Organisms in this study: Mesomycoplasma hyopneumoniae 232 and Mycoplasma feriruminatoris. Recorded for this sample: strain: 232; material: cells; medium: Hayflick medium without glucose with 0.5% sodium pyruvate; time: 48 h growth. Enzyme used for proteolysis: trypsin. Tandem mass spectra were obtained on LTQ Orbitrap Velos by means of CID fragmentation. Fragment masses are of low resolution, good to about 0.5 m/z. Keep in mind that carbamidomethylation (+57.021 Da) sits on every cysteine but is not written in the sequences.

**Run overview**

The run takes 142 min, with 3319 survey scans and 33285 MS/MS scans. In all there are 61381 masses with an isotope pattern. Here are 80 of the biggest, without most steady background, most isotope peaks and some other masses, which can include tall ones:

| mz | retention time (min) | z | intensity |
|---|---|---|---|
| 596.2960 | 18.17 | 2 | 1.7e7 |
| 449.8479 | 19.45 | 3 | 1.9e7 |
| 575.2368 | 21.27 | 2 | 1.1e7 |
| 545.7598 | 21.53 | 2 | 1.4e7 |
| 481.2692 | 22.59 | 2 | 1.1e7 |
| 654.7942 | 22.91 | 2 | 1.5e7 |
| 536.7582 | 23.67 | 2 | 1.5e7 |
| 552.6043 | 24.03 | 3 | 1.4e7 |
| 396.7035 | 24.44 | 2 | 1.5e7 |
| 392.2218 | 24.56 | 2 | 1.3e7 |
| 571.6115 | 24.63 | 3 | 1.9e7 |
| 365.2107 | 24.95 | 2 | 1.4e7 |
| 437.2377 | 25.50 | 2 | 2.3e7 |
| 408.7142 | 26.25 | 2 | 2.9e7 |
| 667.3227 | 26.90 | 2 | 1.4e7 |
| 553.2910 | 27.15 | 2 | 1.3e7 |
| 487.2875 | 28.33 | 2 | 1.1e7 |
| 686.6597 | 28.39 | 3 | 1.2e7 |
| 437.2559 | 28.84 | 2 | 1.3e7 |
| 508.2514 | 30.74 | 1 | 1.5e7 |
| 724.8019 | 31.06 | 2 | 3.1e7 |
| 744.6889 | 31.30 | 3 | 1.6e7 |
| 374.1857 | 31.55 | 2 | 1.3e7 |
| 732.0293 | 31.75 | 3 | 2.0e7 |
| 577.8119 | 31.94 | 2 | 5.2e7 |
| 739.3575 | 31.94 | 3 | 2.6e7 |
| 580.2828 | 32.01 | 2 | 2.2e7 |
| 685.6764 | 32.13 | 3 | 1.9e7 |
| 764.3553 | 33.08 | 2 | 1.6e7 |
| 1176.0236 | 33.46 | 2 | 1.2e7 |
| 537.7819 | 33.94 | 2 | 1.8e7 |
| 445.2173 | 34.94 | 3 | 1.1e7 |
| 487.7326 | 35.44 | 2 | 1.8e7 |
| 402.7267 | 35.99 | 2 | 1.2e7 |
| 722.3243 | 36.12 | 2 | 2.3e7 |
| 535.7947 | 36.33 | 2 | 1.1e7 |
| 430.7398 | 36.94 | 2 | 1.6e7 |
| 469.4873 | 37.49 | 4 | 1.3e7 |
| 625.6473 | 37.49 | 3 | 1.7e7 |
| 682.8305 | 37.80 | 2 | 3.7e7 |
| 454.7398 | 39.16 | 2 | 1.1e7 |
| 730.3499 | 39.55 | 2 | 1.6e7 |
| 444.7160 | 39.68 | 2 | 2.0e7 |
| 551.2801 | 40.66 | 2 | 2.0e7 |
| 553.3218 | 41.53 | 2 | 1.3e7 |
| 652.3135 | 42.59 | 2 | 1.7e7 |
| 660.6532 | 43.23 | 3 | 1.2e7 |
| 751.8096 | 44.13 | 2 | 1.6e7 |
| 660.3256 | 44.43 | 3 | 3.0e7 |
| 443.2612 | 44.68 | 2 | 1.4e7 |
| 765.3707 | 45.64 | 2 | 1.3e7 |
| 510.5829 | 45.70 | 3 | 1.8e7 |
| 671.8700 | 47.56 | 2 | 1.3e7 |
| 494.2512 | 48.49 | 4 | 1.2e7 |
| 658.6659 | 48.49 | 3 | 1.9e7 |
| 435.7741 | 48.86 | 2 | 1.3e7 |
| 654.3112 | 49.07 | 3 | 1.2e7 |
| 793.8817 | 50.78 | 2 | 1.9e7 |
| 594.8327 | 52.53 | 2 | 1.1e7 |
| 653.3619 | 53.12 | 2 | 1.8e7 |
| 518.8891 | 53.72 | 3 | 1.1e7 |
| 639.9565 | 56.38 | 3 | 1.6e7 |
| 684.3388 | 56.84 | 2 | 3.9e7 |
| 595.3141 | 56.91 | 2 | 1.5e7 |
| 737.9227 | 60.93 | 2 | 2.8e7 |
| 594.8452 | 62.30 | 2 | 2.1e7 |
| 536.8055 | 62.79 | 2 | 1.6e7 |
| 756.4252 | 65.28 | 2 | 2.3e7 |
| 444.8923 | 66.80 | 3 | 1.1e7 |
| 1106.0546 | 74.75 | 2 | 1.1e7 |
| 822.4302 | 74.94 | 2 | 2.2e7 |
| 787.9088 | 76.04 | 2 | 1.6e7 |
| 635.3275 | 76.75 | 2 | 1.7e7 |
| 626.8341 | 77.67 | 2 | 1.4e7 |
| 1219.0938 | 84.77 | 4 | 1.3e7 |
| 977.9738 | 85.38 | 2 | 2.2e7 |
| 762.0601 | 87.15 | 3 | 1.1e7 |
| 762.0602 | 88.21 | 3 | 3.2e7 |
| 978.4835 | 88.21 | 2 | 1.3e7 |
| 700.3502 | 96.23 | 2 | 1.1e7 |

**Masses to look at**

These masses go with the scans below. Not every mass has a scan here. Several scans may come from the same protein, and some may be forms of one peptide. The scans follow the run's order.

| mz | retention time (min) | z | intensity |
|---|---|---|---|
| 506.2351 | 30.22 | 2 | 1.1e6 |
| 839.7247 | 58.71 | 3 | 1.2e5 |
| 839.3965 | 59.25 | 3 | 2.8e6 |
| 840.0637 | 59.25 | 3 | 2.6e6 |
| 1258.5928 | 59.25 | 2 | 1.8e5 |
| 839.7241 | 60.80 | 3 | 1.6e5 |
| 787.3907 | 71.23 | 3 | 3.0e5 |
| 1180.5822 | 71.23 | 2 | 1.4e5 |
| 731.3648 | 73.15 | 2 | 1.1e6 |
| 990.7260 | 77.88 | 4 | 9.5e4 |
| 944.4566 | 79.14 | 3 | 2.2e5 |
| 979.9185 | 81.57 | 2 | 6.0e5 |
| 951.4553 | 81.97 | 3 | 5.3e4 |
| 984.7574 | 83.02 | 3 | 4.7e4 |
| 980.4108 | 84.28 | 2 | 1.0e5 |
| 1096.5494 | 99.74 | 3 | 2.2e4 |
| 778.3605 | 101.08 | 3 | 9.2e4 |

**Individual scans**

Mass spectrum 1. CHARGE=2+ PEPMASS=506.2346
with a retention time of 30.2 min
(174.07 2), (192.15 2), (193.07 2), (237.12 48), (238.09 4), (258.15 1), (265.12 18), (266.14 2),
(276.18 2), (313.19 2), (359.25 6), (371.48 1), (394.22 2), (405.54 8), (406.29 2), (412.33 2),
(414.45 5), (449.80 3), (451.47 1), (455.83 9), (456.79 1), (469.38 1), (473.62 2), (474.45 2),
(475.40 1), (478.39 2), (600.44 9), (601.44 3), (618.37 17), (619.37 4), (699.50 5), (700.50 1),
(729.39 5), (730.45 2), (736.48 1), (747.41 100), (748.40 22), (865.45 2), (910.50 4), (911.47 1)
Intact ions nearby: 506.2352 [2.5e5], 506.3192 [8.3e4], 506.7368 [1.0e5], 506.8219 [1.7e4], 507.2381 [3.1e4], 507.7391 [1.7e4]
Suggested sequence: TYEDNIEK (0.99)
Protein: ATPase dynein-related AAA domain-containing protein (mhp696, Q5ZZL2, Mesomycoplasma hyopneumoniae)
Assigned peaks: 276.18 -> y2 | 618.37 -> y5 | 747.41 -> y6 | 910.50 -> y7 | 455.83 -> y7^2+ | 265.12 -> b2 | 394.22 -> b3 | 865.45 -> b7 | 600.44 -> y5-18 | 729.39 -> y6-18 | 237.12 -> a2 | 601.44 -> y5-18 13C | 619.37 -> y5 13C | 748.40 -> y6 13C | 911.47 -> y7 13C

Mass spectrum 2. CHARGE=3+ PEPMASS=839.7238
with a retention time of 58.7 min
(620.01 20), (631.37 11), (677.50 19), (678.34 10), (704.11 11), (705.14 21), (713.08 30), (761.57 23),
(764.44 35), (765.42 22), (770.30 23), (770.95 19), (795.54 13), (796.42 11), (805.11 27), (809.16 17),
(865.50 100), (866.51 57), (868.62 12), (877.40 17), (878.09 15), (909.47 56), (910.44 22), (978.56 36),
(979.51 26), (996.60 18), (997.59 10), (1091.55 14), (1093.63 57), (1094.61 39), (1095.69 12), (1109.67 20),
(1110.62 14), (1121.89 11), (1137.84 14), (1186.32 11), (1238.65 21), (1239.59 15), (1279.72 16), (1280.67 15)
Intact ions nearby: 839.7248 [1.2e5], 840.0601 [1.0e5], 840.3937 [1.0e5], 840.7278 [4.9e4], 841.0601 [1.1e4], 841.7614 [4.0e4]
Suggested sequence: DQAESHQISLEN[+0.9840]ADLTSTNSVEK (0.70); else DQAESHQISLENADLTSTN[+0.9840]SVEK (0.15); else none of these (0.15)
Same sequence; the site is what is uncertain.
Protein: ATPase dynein-related AAA domain-containing protein (mhp696, Q5ZZL2, Mesomycoplasma hyopneumoniae)
Assigned peaks, taking the likeliest candidate: 764.44 -> y7 | 865.50 -> y8 | 978.56 -> y9 | 1093.63 -> y10 | 1279.72 -> y12 | 705.14 -> y13^2+ | 805.11 -> y15^2+ | 1137.84 -> y21^2+ | 909.47 -> b8 | 996.60 -> b9 | 1109.67 -> b10 | 1238.65 -> b11 | 620.01 -> b11^2+ | 713.08 -> b13^2+ | 770.30 -> b14^2+ | 877.40 -> b16^2+ | 1121.89 -> b21^2+ | 1186.32 -> b22^2+ | 1091.55 -> b10-18 | 868.62 -> b16-18^2+ | 677.50 -> y6 or b12^2+ | 761.57 -> y14^2+ or b14-18^2+ | 765.42 -> y7 13C | 866.51 -> y8 13C | 910.44 -> b8 13C | 997.59 -> b9 13C | 1094.61 -> y10 13C | 1110.62 -> b10 13C | 1239.59 -> b11 13C | 1280.67 -> y12 13C

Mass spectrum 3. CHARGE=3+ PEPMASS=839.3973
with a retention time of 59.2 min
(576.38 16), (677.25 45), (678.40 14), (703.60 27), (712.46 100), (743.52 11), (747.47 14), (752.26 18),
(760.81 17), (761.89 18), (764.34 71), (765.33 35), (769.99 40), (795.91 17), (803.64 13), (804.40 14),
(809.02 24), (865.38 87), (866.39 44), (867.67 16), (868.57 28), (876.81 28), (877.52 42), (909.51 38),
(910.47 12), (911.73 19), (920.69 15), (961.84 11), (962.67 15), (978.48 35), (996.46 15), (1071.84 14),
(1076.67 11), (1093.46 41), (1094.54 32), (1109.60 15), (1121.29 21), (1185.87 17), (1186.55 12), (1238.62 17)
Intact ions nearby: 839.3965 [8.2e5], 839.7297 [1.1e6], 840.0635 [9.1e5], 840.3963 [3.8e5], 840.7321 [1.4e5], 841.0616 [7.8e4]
Suggested sequence: DQAESHQISLENADLTSTNSVEK (0.99)
Protein: ATPase dynein-related AAA domain-containing protein (mhp696, Q5ZZL2, Mesomycoplasma hyopneumoniae)
Assigned peaks: 576.38 -> y5 | 677.25 -> y6 | 764.34 -> y7 | 865.38 -> y8 | 978.48 -> y9 | 1093.46 -> y10 | 804.40 -> y15^2+ | 909.51 -> b8 | 996.46 -> b9 | 1109.60 -> b10 | 1238.62 -> b11 | 712.46 -> b13^2+ | 769.99 -> b14^2+ | 876.81 -> b16^2+ | 920.69 -> b17^2+ | 1071.84 -> b20^2+ | 1121.29 -> b21^2+ | 1185.87 -> b22^2+ | 760.81 -> y14^2+ or b14-18^2+ | 678.40 -> y6 13C | 765.33 -> y7 13C | 866.39 -> y8 13C | 910.47 -> b8 13C | 1094.54 -> y10 13C

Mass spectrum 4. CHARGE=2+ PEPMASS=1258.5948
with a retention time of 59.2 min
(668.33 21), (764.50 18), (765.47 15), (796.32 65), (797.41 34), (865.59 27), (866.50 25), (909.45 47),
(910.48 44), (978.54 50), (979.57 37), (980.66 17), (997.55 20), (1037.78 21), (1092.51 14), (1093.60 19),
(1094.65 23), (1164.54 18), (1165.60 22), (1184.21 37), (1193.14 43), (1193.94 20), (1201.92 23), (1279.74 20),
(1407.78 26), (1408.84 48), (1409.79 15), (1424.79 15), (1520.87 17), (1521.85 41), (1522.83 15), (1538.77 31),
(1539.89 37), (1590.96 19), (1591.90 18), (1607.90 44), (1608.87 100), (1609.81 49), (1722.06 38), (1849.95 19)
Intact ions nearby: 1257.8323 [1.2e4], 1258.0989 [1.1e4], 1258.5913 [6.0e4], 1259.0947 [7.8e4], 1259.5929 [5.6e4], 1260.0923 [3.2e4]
Same neutral mass as scan 3, at another charge and at about the same time. Shared peaks include scan 3's b8, y7, y8, y9 and y10.
Suggested sequence: DQAESHQISLENADLTSTNSVEK (0.90)
Protein: ATPase dynein-related AAA domain-containing protein (mhp696, Q5ZZL2, Mesomycoplasma hyopneumoniae)
Assigned peaks: 764.50 -> y7 | 865.59 -> y8 | 978.54 -> y9 | 1093.60 -> y10 | 1164.54 -> y11 | 1407.78 -> y13 | 1520.87 -> y14 | 1607.90 -> y15 | 668.33 -> b6 | 796.32 -> b7 | 909.45 -> b8 | 1538.77 -> b14 | 1092.51 -> b10-17 | 797.41 -> b7 13C | 979.57 -> y9 13C | 1539.89 -> b14 13C

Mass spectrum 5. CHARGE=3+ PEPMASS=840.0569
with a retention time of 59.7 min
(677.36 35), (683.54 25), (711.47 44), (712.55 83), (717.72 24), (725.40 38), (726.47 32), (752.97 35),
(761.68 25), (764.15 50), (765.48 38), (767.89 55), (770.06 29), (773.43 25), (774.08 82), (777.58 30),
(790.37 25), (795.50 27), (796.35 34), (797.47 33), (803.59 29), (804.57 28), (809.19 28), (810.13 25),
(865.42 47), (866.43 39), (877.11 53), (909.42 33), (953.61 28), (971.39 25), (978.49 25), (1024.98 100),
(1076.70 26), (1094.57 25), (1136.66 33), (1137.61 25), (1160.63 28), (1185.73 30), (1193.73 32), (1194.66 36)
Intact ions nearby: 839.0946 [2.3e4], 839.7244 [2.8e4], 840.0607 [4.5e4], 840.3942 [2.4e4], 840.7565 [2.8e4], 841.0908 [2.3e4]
Suggested sequence: DQAESHQISLEN[+0.9840]ADLTSTNSVEK as its M+1 isotope (0.50); else DQAESHQISLENADLTSTN[+0.9840]SVEK as its M+1 isotope (0.30); else none of these (0.20)
Protein: ATPase dynein-related AAA domain-containing protein (mhp696, Q5ZZL2, Mesomycoplasma hyopneumoniae)
Assigned peaks, taking the likeliest candidate: 677.36 -> y6 | 865.42 -> y8 | 978.49 -> y9 | 796.35 -> b7 | 909.42 -> b8 | 971.39 -> b18^2+

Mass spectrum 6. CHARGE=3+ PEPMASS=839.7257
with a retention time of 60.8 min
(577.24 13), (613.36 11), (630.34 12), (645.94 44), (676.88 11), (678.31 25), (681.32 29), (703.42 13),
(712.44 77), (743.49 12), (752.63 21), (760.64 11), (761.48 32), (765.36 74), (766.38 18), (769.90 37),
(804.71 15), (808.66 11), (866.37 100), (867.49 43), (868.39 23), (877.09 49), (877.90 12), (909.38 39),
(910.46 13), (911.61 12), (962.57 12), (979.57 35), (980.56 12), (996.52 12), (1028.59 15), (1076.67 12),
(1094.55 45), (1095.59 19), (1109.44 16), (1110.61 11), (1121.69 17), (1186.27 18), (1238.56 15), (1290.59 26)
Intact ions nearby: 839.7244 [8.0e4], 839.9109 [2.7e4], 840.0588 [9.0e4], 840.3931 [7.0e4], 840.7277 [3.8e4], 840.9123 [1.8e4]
Relative to scan 3, the neutral mass is about 0.99 Da heavier. Shared peaks include that scan's b9, b10, b11, b13^2+, b14^2+, b16^2+, b21^2+ and b22^2+.
Suggested sequence: DQAESHQISLENADLTSTN[+0.9840]SVEK (0.95)
Protein: ATPase dynein-related AAA domain-containing protein (mhp696, Q5ZZL2, Mesomycoplasma hyopneumoniae)
Assigned peaks: 577.24 -> y5 | 678.31 -> y6 | 765.36 -> y7 | 866.37 -> y8 | 979.57 -> y9 | 1094.55 -> y10 | 761.48 -> y14^2+ | 909.38 -> b8 | 996.52 -> b9 | 1109.44 -> b10 | 1238.56 -> b11 | 676.88 -> b12^2+ | 712.44 -> b13^2+ | 769.90 -> b14^2+ | 877.09 -> b16^2+ | 1121.69 -> b21^2+ | 1186.27 -> b22^2+ | 703.42 -> b13-18^2+ | 1028.59 -> b19^2+ or y19-18^2+ | 766.38 -> y7 13C | 867.49 -> y8 13C | 910.46 -> b8 13C | 980.56 -> y9 13C | 1095.59 -> y10 13C | 1110.61 -> b10 13C

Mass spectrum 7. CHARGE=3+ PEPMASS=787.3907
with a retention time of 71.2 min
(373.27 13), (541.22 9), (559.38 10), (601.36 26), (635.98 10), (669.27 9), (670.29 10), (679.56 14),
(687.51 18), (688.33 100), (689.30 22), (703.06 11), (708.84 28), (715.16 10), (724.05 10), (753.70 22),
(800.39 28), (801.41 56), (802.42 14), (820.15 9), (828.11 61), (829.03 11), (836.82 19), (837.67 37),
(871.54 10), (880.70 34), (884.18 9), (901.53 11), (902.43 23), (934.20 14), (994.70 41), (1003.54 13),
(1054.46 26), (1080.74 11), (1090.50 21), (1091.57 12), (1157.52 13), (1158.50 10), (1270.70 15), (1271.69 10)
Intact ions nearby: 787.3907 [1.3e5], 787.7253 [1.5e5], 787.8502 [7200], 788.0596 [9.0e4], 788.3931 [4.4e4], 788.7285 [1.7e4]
Suggested sequence: SLQETQINQDISTTISNNPEK (0.99)
Protein: ATPase dynein-related AAA domain-containing protein (mhp696, Q5ZZL2, Mesomycoplasma hyopneumoniae)
Assigned peaks: 373.27 -> y3 | 601.36 -> y5 | 688.33 -> y6 | 801.41 -> y7 | 902.43 -> y8 | 1003.54 -> y9 | 1090.50 -> y10 | 724.05 -> y13^2+ | 837.67 -> y15^2+ | 901.53 -> y16^2+ | 1080.74 -> y19^2+ | 559.38 -> b5 | 800.39 -> b7 | 1157.52 -> b10 | 1270.70 -> b11 | 635.98 -> b11^2+ | 679.56 -> b12^2+ | 880.70 -> b16^2+ | 994.70 -> b18^2+ | 541.22 -> b5-18 | 669.27 -> b6-18 | 828.11 -> b15-18^2+ | 871.54 -> b16-18^2+ | 689.30 -> y6 13C | 802.42 -> y7 13C | 1091.57 -> y10 13C | 1158.50 -> b10 13C | 1271.69 -> b11 13C

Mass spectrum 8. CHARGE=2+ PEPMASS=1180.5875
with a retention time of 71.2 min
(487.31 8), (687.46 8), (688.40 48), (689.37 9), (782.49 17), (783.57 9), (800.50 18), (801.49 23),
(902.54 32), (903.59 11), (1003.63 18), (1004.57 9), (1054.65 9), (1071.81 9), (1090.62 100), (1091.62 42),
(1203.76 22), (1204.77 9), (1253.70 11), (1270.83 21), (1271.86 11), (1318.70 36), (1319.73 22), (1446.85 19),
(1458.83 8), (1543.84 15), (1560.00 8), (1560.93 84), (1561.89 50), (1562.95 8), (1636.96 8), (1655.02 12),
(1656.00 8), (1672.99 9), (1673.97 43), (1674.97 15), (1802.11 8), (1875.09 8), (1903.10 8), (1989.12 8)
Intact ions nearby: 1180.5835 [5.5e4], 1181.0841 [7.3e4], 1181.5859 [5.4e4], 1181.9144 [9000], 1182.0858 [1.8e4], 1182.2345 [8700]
Same neutral mass as scan 7, at another charge and at about the same time. The peaks in common include that scan's b7, b11, y6, y7, y8, y9 and y10.
Suggested sequence: SLQETQINQDISTTISNNPEK (0.99)
Protein: ATPase dynein-related AAA domain-containing protein (mhp696, Q5ZZL2, Mesomycoplasma hyopneumoniae)
Assigned peaks: 487.31 -> y4 | 688.40 -> y6 | 801.49 -> y7 | 902.54 -> y8 | 1003.63 -> y9 | 1090.62 -> y10 | 1203.76 -> y11 | 1318.70 -> y12 | 1446.85 -> y13 | 1560.93 -> y14 | 1673.97 -> y15 | 1802.11 -> y16 | 1903.10 -> y17 | 687.46 -> b6 | 800.50 -> b7 | 1270.83 -> b11 | 1458.83 -> b13 | 1560.00 -> b14 | 1672.99 -> b15 | 1543.84 -> y14-17 | 1071.81 -> y19-18^2+ | 782.49 -> b7-18 | 1253.70 -> b11-17 | 1655.02 -> b15-18 | 689.37 -> y6 13C | 903.59 -> y8 13C | 1004.57 -> y9 13C | 1091.62 -> y10 13C | 1204.77 -> y11 13C | 1271.86 -> b11 13C | 1319.73 -> y12 13C | 1561.89 -> y14 13C | 1656.00 -> b15-18 13C | 1674.97 -> y15 13C

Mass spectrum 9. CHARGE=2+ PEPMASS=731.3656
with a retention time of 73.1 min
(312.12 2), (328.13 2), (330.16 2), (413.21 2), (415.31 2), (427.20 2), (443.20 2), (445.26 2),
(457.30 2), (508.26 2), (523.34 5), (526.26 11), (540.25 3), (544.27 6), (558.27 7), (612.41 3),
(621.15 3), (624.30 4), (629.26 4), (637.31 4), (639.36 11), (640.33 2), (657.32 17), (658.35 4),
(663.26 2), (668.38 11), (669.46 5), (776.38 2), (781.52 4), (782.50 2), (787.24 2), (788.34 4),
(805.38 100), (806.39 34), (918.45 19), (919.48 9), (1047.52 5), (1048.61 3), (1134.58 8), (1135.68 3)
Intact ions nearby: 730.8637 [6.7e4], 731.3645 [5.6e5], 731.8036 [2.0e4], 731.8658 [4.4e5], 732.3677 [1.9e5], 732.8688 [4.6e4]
Suggested sequence: VDLSELPANFNDK (0.99)
Protein: ATPase dynein-related AAA domain-containing protein (mhp696, Q5ZZL2, Mesomycoplasma hyopneumoniae)
Assigned peaks: 523.34 -> y4 | 637.31 -> y5 | 805.38 -> y7 | 918.45 -> y8 | 1047.52 -> y9 | 1134.58 -> y10 | 624.30 -> y11^2+ | 328.13 -> b3 | 415.31 -> b4 | 544.27 -> b5 | 657.32 -> b6 | 788.34 -> y7-17 | 526.26 -> b5-18 | 639.36 -> b6-18 | 640.33 -> b6-18 13C | 658.35 -> b6 13C | 806.39 -> y7 13C | 919.48 -> y8 13C | 1048.61 -> y9 13C | 1135.68 -> y10 13C

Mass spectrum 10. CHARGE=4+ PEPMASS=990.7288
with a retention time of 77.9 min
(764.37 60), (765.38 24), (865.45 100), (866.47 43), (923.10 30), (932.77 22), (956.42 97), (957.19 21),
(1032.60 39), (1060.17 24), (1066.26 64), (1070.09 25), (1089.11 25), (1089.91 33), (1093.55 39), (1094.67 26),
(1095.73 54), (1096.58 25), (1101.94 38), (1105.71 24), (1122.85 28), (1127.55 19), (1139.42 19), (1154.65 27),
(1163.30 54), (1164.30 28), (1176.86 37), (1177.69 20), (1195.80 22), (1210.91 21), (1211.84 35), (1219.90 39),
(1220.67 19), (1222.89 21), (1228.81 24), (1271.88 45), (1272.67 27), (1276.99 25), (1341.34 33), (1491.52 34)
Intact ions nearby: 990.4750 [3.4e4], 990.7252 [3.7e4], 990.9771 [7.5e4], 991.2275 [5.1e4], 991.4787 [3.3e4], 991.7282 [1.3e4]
Suggested sequence: VDLSELPANFNDKDQAESHQISLENADLTSTNSVEK as its M+1 isotope (0.60); else VDLSELPANFN[+0.9840]DKDQAESHQISLENADLTSTNSVEK (0.05); else VDLSELPAN[+0.9840]FNDKDQAESHQISLENADLTSTNSVEK (0.05); else VDLSELPANFNDKDQAESHQISLEN[+0.9840]ADLTSTNSVEK (0.05); else none of these (0.25)
The extra dalton could be deamidation or an isotope peak.
Protein: ATPase dynein-related AAA domain-containing protein (mhp696, Q5ZZL2, Mesomycoplasma hyopneumoniae), if the peptide is right
Assigned peaks, taking the likeliest candidate: 764.37 -> y7 | 865.45 -> y8 | 1093.55 -> y10 | 1139.42 -> y31^3+ | 1176.86 -> b21^2+ | 1219.90 -> b22^2+ | 1276.99 -> b23^2+ | 1341.34 -> b24^2+ | 932.77 -> b25^3+ | 956.42 -> b26^3+ | 1491.52 -> b27^2+ | 1195.80 -> b33^3+ | 1228.81 -> b34^3+ | 1271.88 -> b35^3+ | 1101.94 -> y20^2+ or y30^3+ | 765.38 -> y7 13C | 866.47 -> y8 13C | 1094.67 -> y10 13C

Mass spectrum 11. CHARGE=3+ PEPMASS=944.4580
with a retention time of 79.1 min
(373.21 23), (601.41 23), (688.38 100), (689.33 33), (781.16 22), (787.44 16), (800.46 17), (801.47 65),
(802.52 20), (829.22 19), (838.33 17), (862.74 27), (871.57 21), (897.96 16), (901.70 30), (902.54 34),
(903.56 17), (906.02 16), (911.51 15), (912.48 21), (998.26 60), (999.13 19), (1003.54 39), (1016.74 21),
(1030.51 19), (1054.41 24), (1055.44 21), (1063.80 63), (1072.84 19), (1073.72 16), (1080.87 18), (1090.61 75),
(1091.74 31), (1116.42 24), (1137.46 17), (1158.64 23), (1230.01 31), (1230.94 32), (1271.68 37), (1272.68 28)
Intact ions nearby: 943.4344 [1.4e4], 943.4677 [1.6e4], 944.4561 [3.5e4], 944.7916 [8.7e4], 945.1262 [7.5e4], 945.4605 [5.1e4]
Against scan 8, the neutral mass is about 471.19 Da heavier. The peaks in common include scan 8's y6, y7, y8, y9 and y10. Shifted by that mass: that scan's b6 to 1158.64 (b10 here), b7 to 1271.68 (b11 here).
Suggested sequence: N[+0.9840]LENSLQETQINQDISTTISNNPEK (0.60); else NLENSLQ[+0.9840]ETQINQDISTTISNNPEK (0.15); else NLEN[+0.9840]SLQETQINQDISTTISNNPEK (0.15)
Same sequence; the site is what is uncertain.
Protein: ATPase dynein-related AAA domain-containing protein (mhp696, Q5ZZL2, Mesomycoplasma hyopneumoniae)
Assigned peaks, taking the likeliest candidate: 373.21 -> y3 | 601.41 -> y5 | 688.38 -> y6 | 801.47 -> y7 | 902.54 -> y8 | 1003.54 -> y9 | 1090.61 -> y10 | 781.16 -> y14^2+ | 901.70 -> y16^2+ | 1016.74 -> y18^2+ | 1080.87 -> y19^2+ | 1137.46 -> y20^2+ | 800.46 -> b7 | 1030.51 -> b9 | 1158.64 -> b10 | 1271.68 -> b11 | 871.57 -> b15^2+ | 1072.84 -> b19^2+ | 1116.42 -> b20^2+ | 1230.01 -> b22^2+ | 911.51 -> b8-18 | 912.48 -> b8-17 | 906.02 -> b16-18^2+ | 1063.80 -> b19-18^2+ | 689.33 -> y6 13C | 802.52 -> y7 13C | 903.56 -> y8 13C | 1091.74 -> y10 13C | 1272.68 -> b11 13C

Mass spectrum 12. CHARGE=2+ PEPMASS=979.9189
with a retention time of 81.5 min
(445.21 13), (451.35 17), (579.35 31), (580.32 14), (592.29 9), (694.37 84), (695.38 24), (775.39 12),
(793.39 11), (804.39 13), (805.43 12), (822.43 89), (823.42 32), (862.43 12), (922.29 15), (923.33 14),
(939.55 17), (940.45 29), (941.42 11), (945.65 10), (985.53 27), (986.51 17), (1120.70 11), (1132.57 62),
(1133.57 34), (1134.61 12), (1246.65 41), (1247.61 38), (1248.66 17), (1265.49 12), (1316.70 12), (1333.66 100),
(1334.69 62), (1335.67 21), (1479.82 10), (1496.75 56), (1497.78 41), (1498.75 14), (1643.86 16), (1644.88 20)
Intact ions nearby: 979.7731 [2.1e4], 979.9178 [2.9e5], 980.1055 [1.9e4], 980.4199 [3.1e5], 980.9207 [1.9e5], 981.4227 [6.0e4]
Suggested sequence: NNSFYSNFYQDQFER (0.99)
Protein: ATPase dynein-related AAA domain-containing protein (mhp696, Q5ZZL2, Mesomycoplasma hyopneumoniae)
Assigned peaks: 451.35 -> y3 | 579.35 -> y4 | 694.37 -> y5 | 822.43 -> y6 | 985.53 -> y7 | 1132.57 -> y8 | 1246.65 -> y9 | 1333.66 -> y10 | 1496.75 -> y11 | 1643.86 -> y12 | 1265.49 -> b10 | 804.39 -> y6-18 | 1316.70 -> y10-17 | 445.21 -> b4-18 | 580.32 -> y4 13C | 823.42 -> y6 13C | 986.51 -> y7 13C | 1133.57 -> y8 13C | 1247.61 -> y9 13C | 1334.69 -> y10 13C | 1497.78 -> y11 13C | 1644.88 -> y12 13C

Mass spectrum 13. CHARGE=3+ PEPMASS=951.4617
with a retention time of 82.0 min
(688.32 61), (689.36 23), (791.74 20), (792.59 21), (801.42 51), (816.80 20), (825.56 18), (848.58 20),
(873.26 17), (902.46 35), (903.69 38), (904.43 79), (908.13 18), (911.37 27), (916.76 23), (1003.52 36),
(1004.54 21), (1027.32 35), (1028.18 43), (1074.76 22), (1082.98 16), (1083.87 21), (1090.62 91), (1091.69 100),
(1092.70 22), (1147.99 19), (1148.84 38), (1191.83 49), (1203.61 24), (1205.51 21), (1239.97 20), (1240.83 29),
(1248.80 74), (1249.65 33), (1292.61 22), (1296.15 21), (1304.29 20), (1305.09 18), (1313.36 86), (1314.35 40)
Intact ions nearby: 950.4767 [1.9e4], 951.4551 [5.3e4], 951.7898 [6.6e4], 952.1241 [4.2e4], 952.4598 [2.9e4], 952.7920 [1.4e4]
Against scan 8, this peptide measures about 492.20 Da heavier. Recurring here: scan 8's y6, y7, y8, y9, y10 and y11. Shifted by that mass: that scan's b7 to 1292.61 (b11 here).
Suggested sequence: NLENSLQETQINQDISTTISNNPEK, carrying a sodium ion in place of a proton (+21.982 Da) at an undetermined site (0.90)
Protein: ATPase dynein-related AAA domain-containing protein (mhp696, Q5ZZL2, Mesomycoplasma hyopneumoniae)
Assigned peaks: 688.32 -> y6 | 801.42 -> y7 | 902.46 -> y8 | 1003.52 -> y9 | 1090.62 -> y10 | 1203.61 -> y11 | 1027.32 -> y18^2+ | 1091.69 -> y19^2+ | 1147.99 -> y20^2+ | 1191.83 -> y21^2+ | 1248.80 -> y22^2+ | 1313.36 -> y23^2+ | 1292.61 -> b11 | 825.56 -> b14^2+ | 1240.83 -> b22^2+ | 1304.29 -> y23-18^2+ | 689.36 -> y6 13C | 1004.54 -> y9 13C

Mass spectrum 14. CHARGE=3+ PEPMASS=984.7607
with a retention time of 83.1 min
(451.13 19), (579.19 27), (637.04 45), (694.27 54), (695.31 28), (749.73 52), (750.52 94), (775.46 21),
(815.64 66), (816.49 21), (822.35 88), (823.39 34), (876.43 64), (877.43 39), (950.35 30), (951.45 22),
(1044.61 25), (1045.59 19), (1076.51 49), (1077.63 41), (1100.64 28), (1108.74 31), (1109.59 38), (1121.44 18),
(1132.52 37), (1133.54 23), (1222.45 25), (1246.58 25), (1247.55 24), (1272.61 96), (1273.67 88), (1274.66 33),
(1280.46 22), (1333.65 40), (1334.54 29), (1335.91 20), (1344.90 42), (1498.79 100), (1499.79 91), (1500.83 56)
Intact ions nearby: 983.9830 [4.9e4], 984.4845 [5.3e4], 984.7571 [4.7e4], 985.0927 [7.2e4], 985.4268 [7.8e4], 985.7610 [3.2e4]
Compared with scan 12, the neutral mass is about 993.44 Da heavier. The peaks in common include that scan's y3, y4, y5, y6 and y8.
Suggested sequence: TYEDNIEKNNSFYSN[+0.9840]FYQDQFER (0.55); else TYEDNIEKNN[+0.9840]SFYSNFYQDQFER (0.20); else TYEDNIEKN[+0.9840]NSFYSNFYQDQFER (0.10); else TYEDNIEKNNSFYSNFYQ[+0.9840]DQFER (0.05)
Same sequence; the site is what is uncertain.
Protein: ATPase dynein-related AAA domain-containing protein (mhp696, Q5ZZL2, Mesomycoplasma hyopneumoniae)
Assigned peaks, taking the likeliest candidate: 451.13 -> y3 | 579.19 -> y4 | 694.27 -> y5 | 822.35 -> y6 | 1132.52 -> y8 | 749.73 -> y11^2+ | 1044.61 -> y16^2+ | 1108.74 -> y17^2+ | 1222.45 -> y19^2+ | 815.64 -> y19^3+ | 1280.46 -> y20^2+ | 1344.90 -> y21^2+ | 1121.44 -> b18-17^2+ or b18-18^2+ | 1335.91 -> y21-18^2+ or y21-17^2+ | 695.31 -> y5 13C | 823.39 -> y6 13C | 1133.54 -> y8 13C

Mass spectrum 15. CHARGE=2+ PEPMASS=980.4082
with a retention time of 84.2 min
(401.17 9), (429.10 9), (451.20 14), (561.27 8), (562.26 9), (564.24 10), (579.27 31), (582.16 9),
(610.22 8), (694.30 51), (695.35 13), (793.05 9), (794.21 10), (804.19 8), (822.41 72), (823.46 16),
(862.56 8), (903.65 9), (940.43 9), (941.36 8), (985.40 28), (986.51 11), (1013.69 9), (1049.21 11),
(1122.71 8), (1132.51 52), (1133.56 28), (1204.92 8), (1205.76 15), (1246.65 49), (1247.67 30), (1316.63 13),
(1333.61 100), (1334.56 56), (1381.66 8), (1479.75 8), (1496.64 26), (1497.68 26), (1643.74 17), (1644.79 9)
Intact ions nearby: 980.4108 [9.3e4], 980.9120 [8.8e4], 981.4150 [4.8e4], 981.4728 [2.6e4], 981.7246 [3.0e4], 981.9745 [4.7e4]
Against scan 12, this peptide measures about 0.98 Da heavier. Recurring here: scan 12's y5, y6, y7, y8, y9, y10, y11 and y12.
Suggested sequence: NN[+0.9840]SFYSNFYQDQFER (0.50); else N[+0.9840]NSFYSNFYQDQFER (0.30); else NNSFYSN[+0.9840]FYQDQFER (0.10)
Same sequence; the site is what is uncertain.
Protein: ATPase dynein-related AAA domain-containing protein (mhp696, Q5ZZL2, Mesomycoplasma hyopneumoniae)
Assigned peaks, taking the likeliest candidate: 451.20 -> y3 | 579.27 -> y4 | 694.30 -> y5 | 822.41 -> y6 | 985.40 -> y7 | 1132.51 -> y8 | 1246.65 -> y9 | 1333.61 -> y10 | 1496.64 -> y11 | 1643.74 -> y12 | 1381.66 -> b11 | 561.27 -> y4-18 | 562.26 -> y4-17 | 1316.63 -> y10-17 | 1479.75 -> y11-17 | 610.22 -> b5-17 | 695.35 -> y5 13C | 823.46 -> y6 13C | 986.51 -> y7 13C | 1133.56 -> y8 13C | 1247.67 -> y9 13C | 1334.56 -> y10 13C | 1497.68 -> y11 13C | 1644.79 -> y12 13C

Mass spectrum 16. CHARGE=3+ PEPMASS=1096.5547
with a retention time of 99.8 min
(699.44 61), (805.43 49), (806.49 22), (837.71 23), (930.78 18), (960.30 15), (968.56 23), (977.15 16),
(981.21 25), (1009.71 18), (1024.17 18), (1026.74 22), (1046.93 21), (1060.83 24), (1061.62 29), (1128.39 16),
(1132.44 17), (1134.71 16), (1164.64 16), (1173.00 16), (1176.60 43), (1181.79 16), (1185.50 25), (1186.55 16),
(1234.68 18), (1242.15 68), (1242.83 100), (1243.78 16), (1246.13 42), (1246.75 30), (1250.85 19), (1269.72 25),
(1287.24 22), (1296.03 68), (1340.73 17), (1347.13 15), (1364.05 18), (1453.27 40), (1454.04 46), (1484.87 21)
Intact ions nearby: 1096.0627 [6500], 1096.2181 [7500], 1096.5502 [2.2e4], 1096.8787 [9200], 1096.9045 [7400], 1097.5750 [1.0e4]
Suggested sequence: VDIELEAILEN[+0.9840]SQENKVDLSELPANFNDK (0.25); else VDIELEAILENSQENKVDLSELPANFNDK as its M+1 isotope (0.20); else VDIELEAILENSQEN[+0.9840]KVDLSELPANFNDK (0.10); else none of these (0.45)
The extra dalton could be deamidation or an isotope peak.
Protein: ATPase dynein-related AAA domain-containing protein (mhp696, Q5ZZL2, Mesomycoplasma hyopneumoniae), if the peptide is right
Assigned peaks, taking the likeliest candidate: 805.43 -> y7 | 1134.71 -> y10 | 981.21 -> y17^2+ | 699.44 -> b6 | 1185.50 -> b21^2+ | 1242.15 -> b22^2+ | 1250.85 -> y22-18^2+ | 1176.60 -> b21-18^2+ | 968.56 -> a9 | 806.49 -> y7 13C

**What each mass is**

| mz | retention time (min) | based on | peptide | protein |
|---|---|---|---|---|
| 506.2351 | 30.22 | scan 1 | TYEDNIEK | mhp696 |
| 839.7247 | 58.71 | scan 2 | DQAESHQISLEN[+0.9840]ADLTSTNSVEK (site uncertain) | mhp696 |
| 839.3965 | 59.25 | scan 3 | DQAESHQISLENADLTSTNSVEK | mhp696 |
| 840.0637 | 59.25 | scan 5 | DQAESHQISLEN[+0.9840]ADLTSTNSVEK as its M+1 isotope (uncertain) | mhp696 |
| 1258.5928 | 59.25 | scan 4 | DQAESHQISLENADLTSTNSVEK | mhp696 |
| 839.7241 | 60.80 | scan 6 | DQAESHQISLENADLTSTN[+0.9840]SVEK | mhp696 |
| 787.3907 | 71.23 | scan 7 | SLQETQINQDISTTISNNPEK | mhp696 |
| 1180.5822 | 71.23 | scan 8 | SLQETQINQDISTTISNNPEK | mhp696 |
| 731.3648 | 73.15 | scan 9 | VDLSELPANFNDK | mhp696 |
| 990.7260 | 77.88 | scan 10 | VDLSELPANFNDKDQAESHQISLENADLTSTNSVEK as its M+1 isotope (uncertain) | mhp696, if the peptide is right |
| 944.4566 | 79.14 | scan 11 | N[+0.9840]LENSLQETQINQDISTTISNNPEK (site uncertain) | mhp696 |
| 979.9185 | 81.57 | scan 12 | NNSFYSNFYQDQFER | mhp696 |
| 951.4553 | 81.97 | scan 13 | NLENSLQETQINQDISTTISNNPEK and a sodium ion in place of a proton (+21.982 Da), position not fixed by the fragments | mhp696 |
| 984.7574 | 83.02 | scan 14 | TYEDNIEKNNSFYSN[+0.9840]FYQDQFER (site uncertain) | mhp696 |
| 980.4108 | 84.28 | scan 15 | NN[+0.9840]SFYSNFYQDQFER (site uncertain) | mhp696 |
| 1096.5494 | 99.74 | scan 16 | VDIELEAILEN[+0.9840]SQENKVDLSELPANFNDK (only a guess) | mhp696, if the peptide is right |
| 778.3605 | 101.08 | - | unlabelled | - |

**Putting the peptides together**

- Scans 1, 2, 3, 4, 5, 6, 7, 8, 9, 11, 12, 13, 14 and 15: 7 peptides of ATPase dynein-related AAA domain-containing protein (mhp696, Q5ZZL2, Mesomycoplasma hyopneumoniae). These scans cover residues 291-315, 332-367 and 406-428 of its 867 residues. Scans 10 and 16 may belong here too.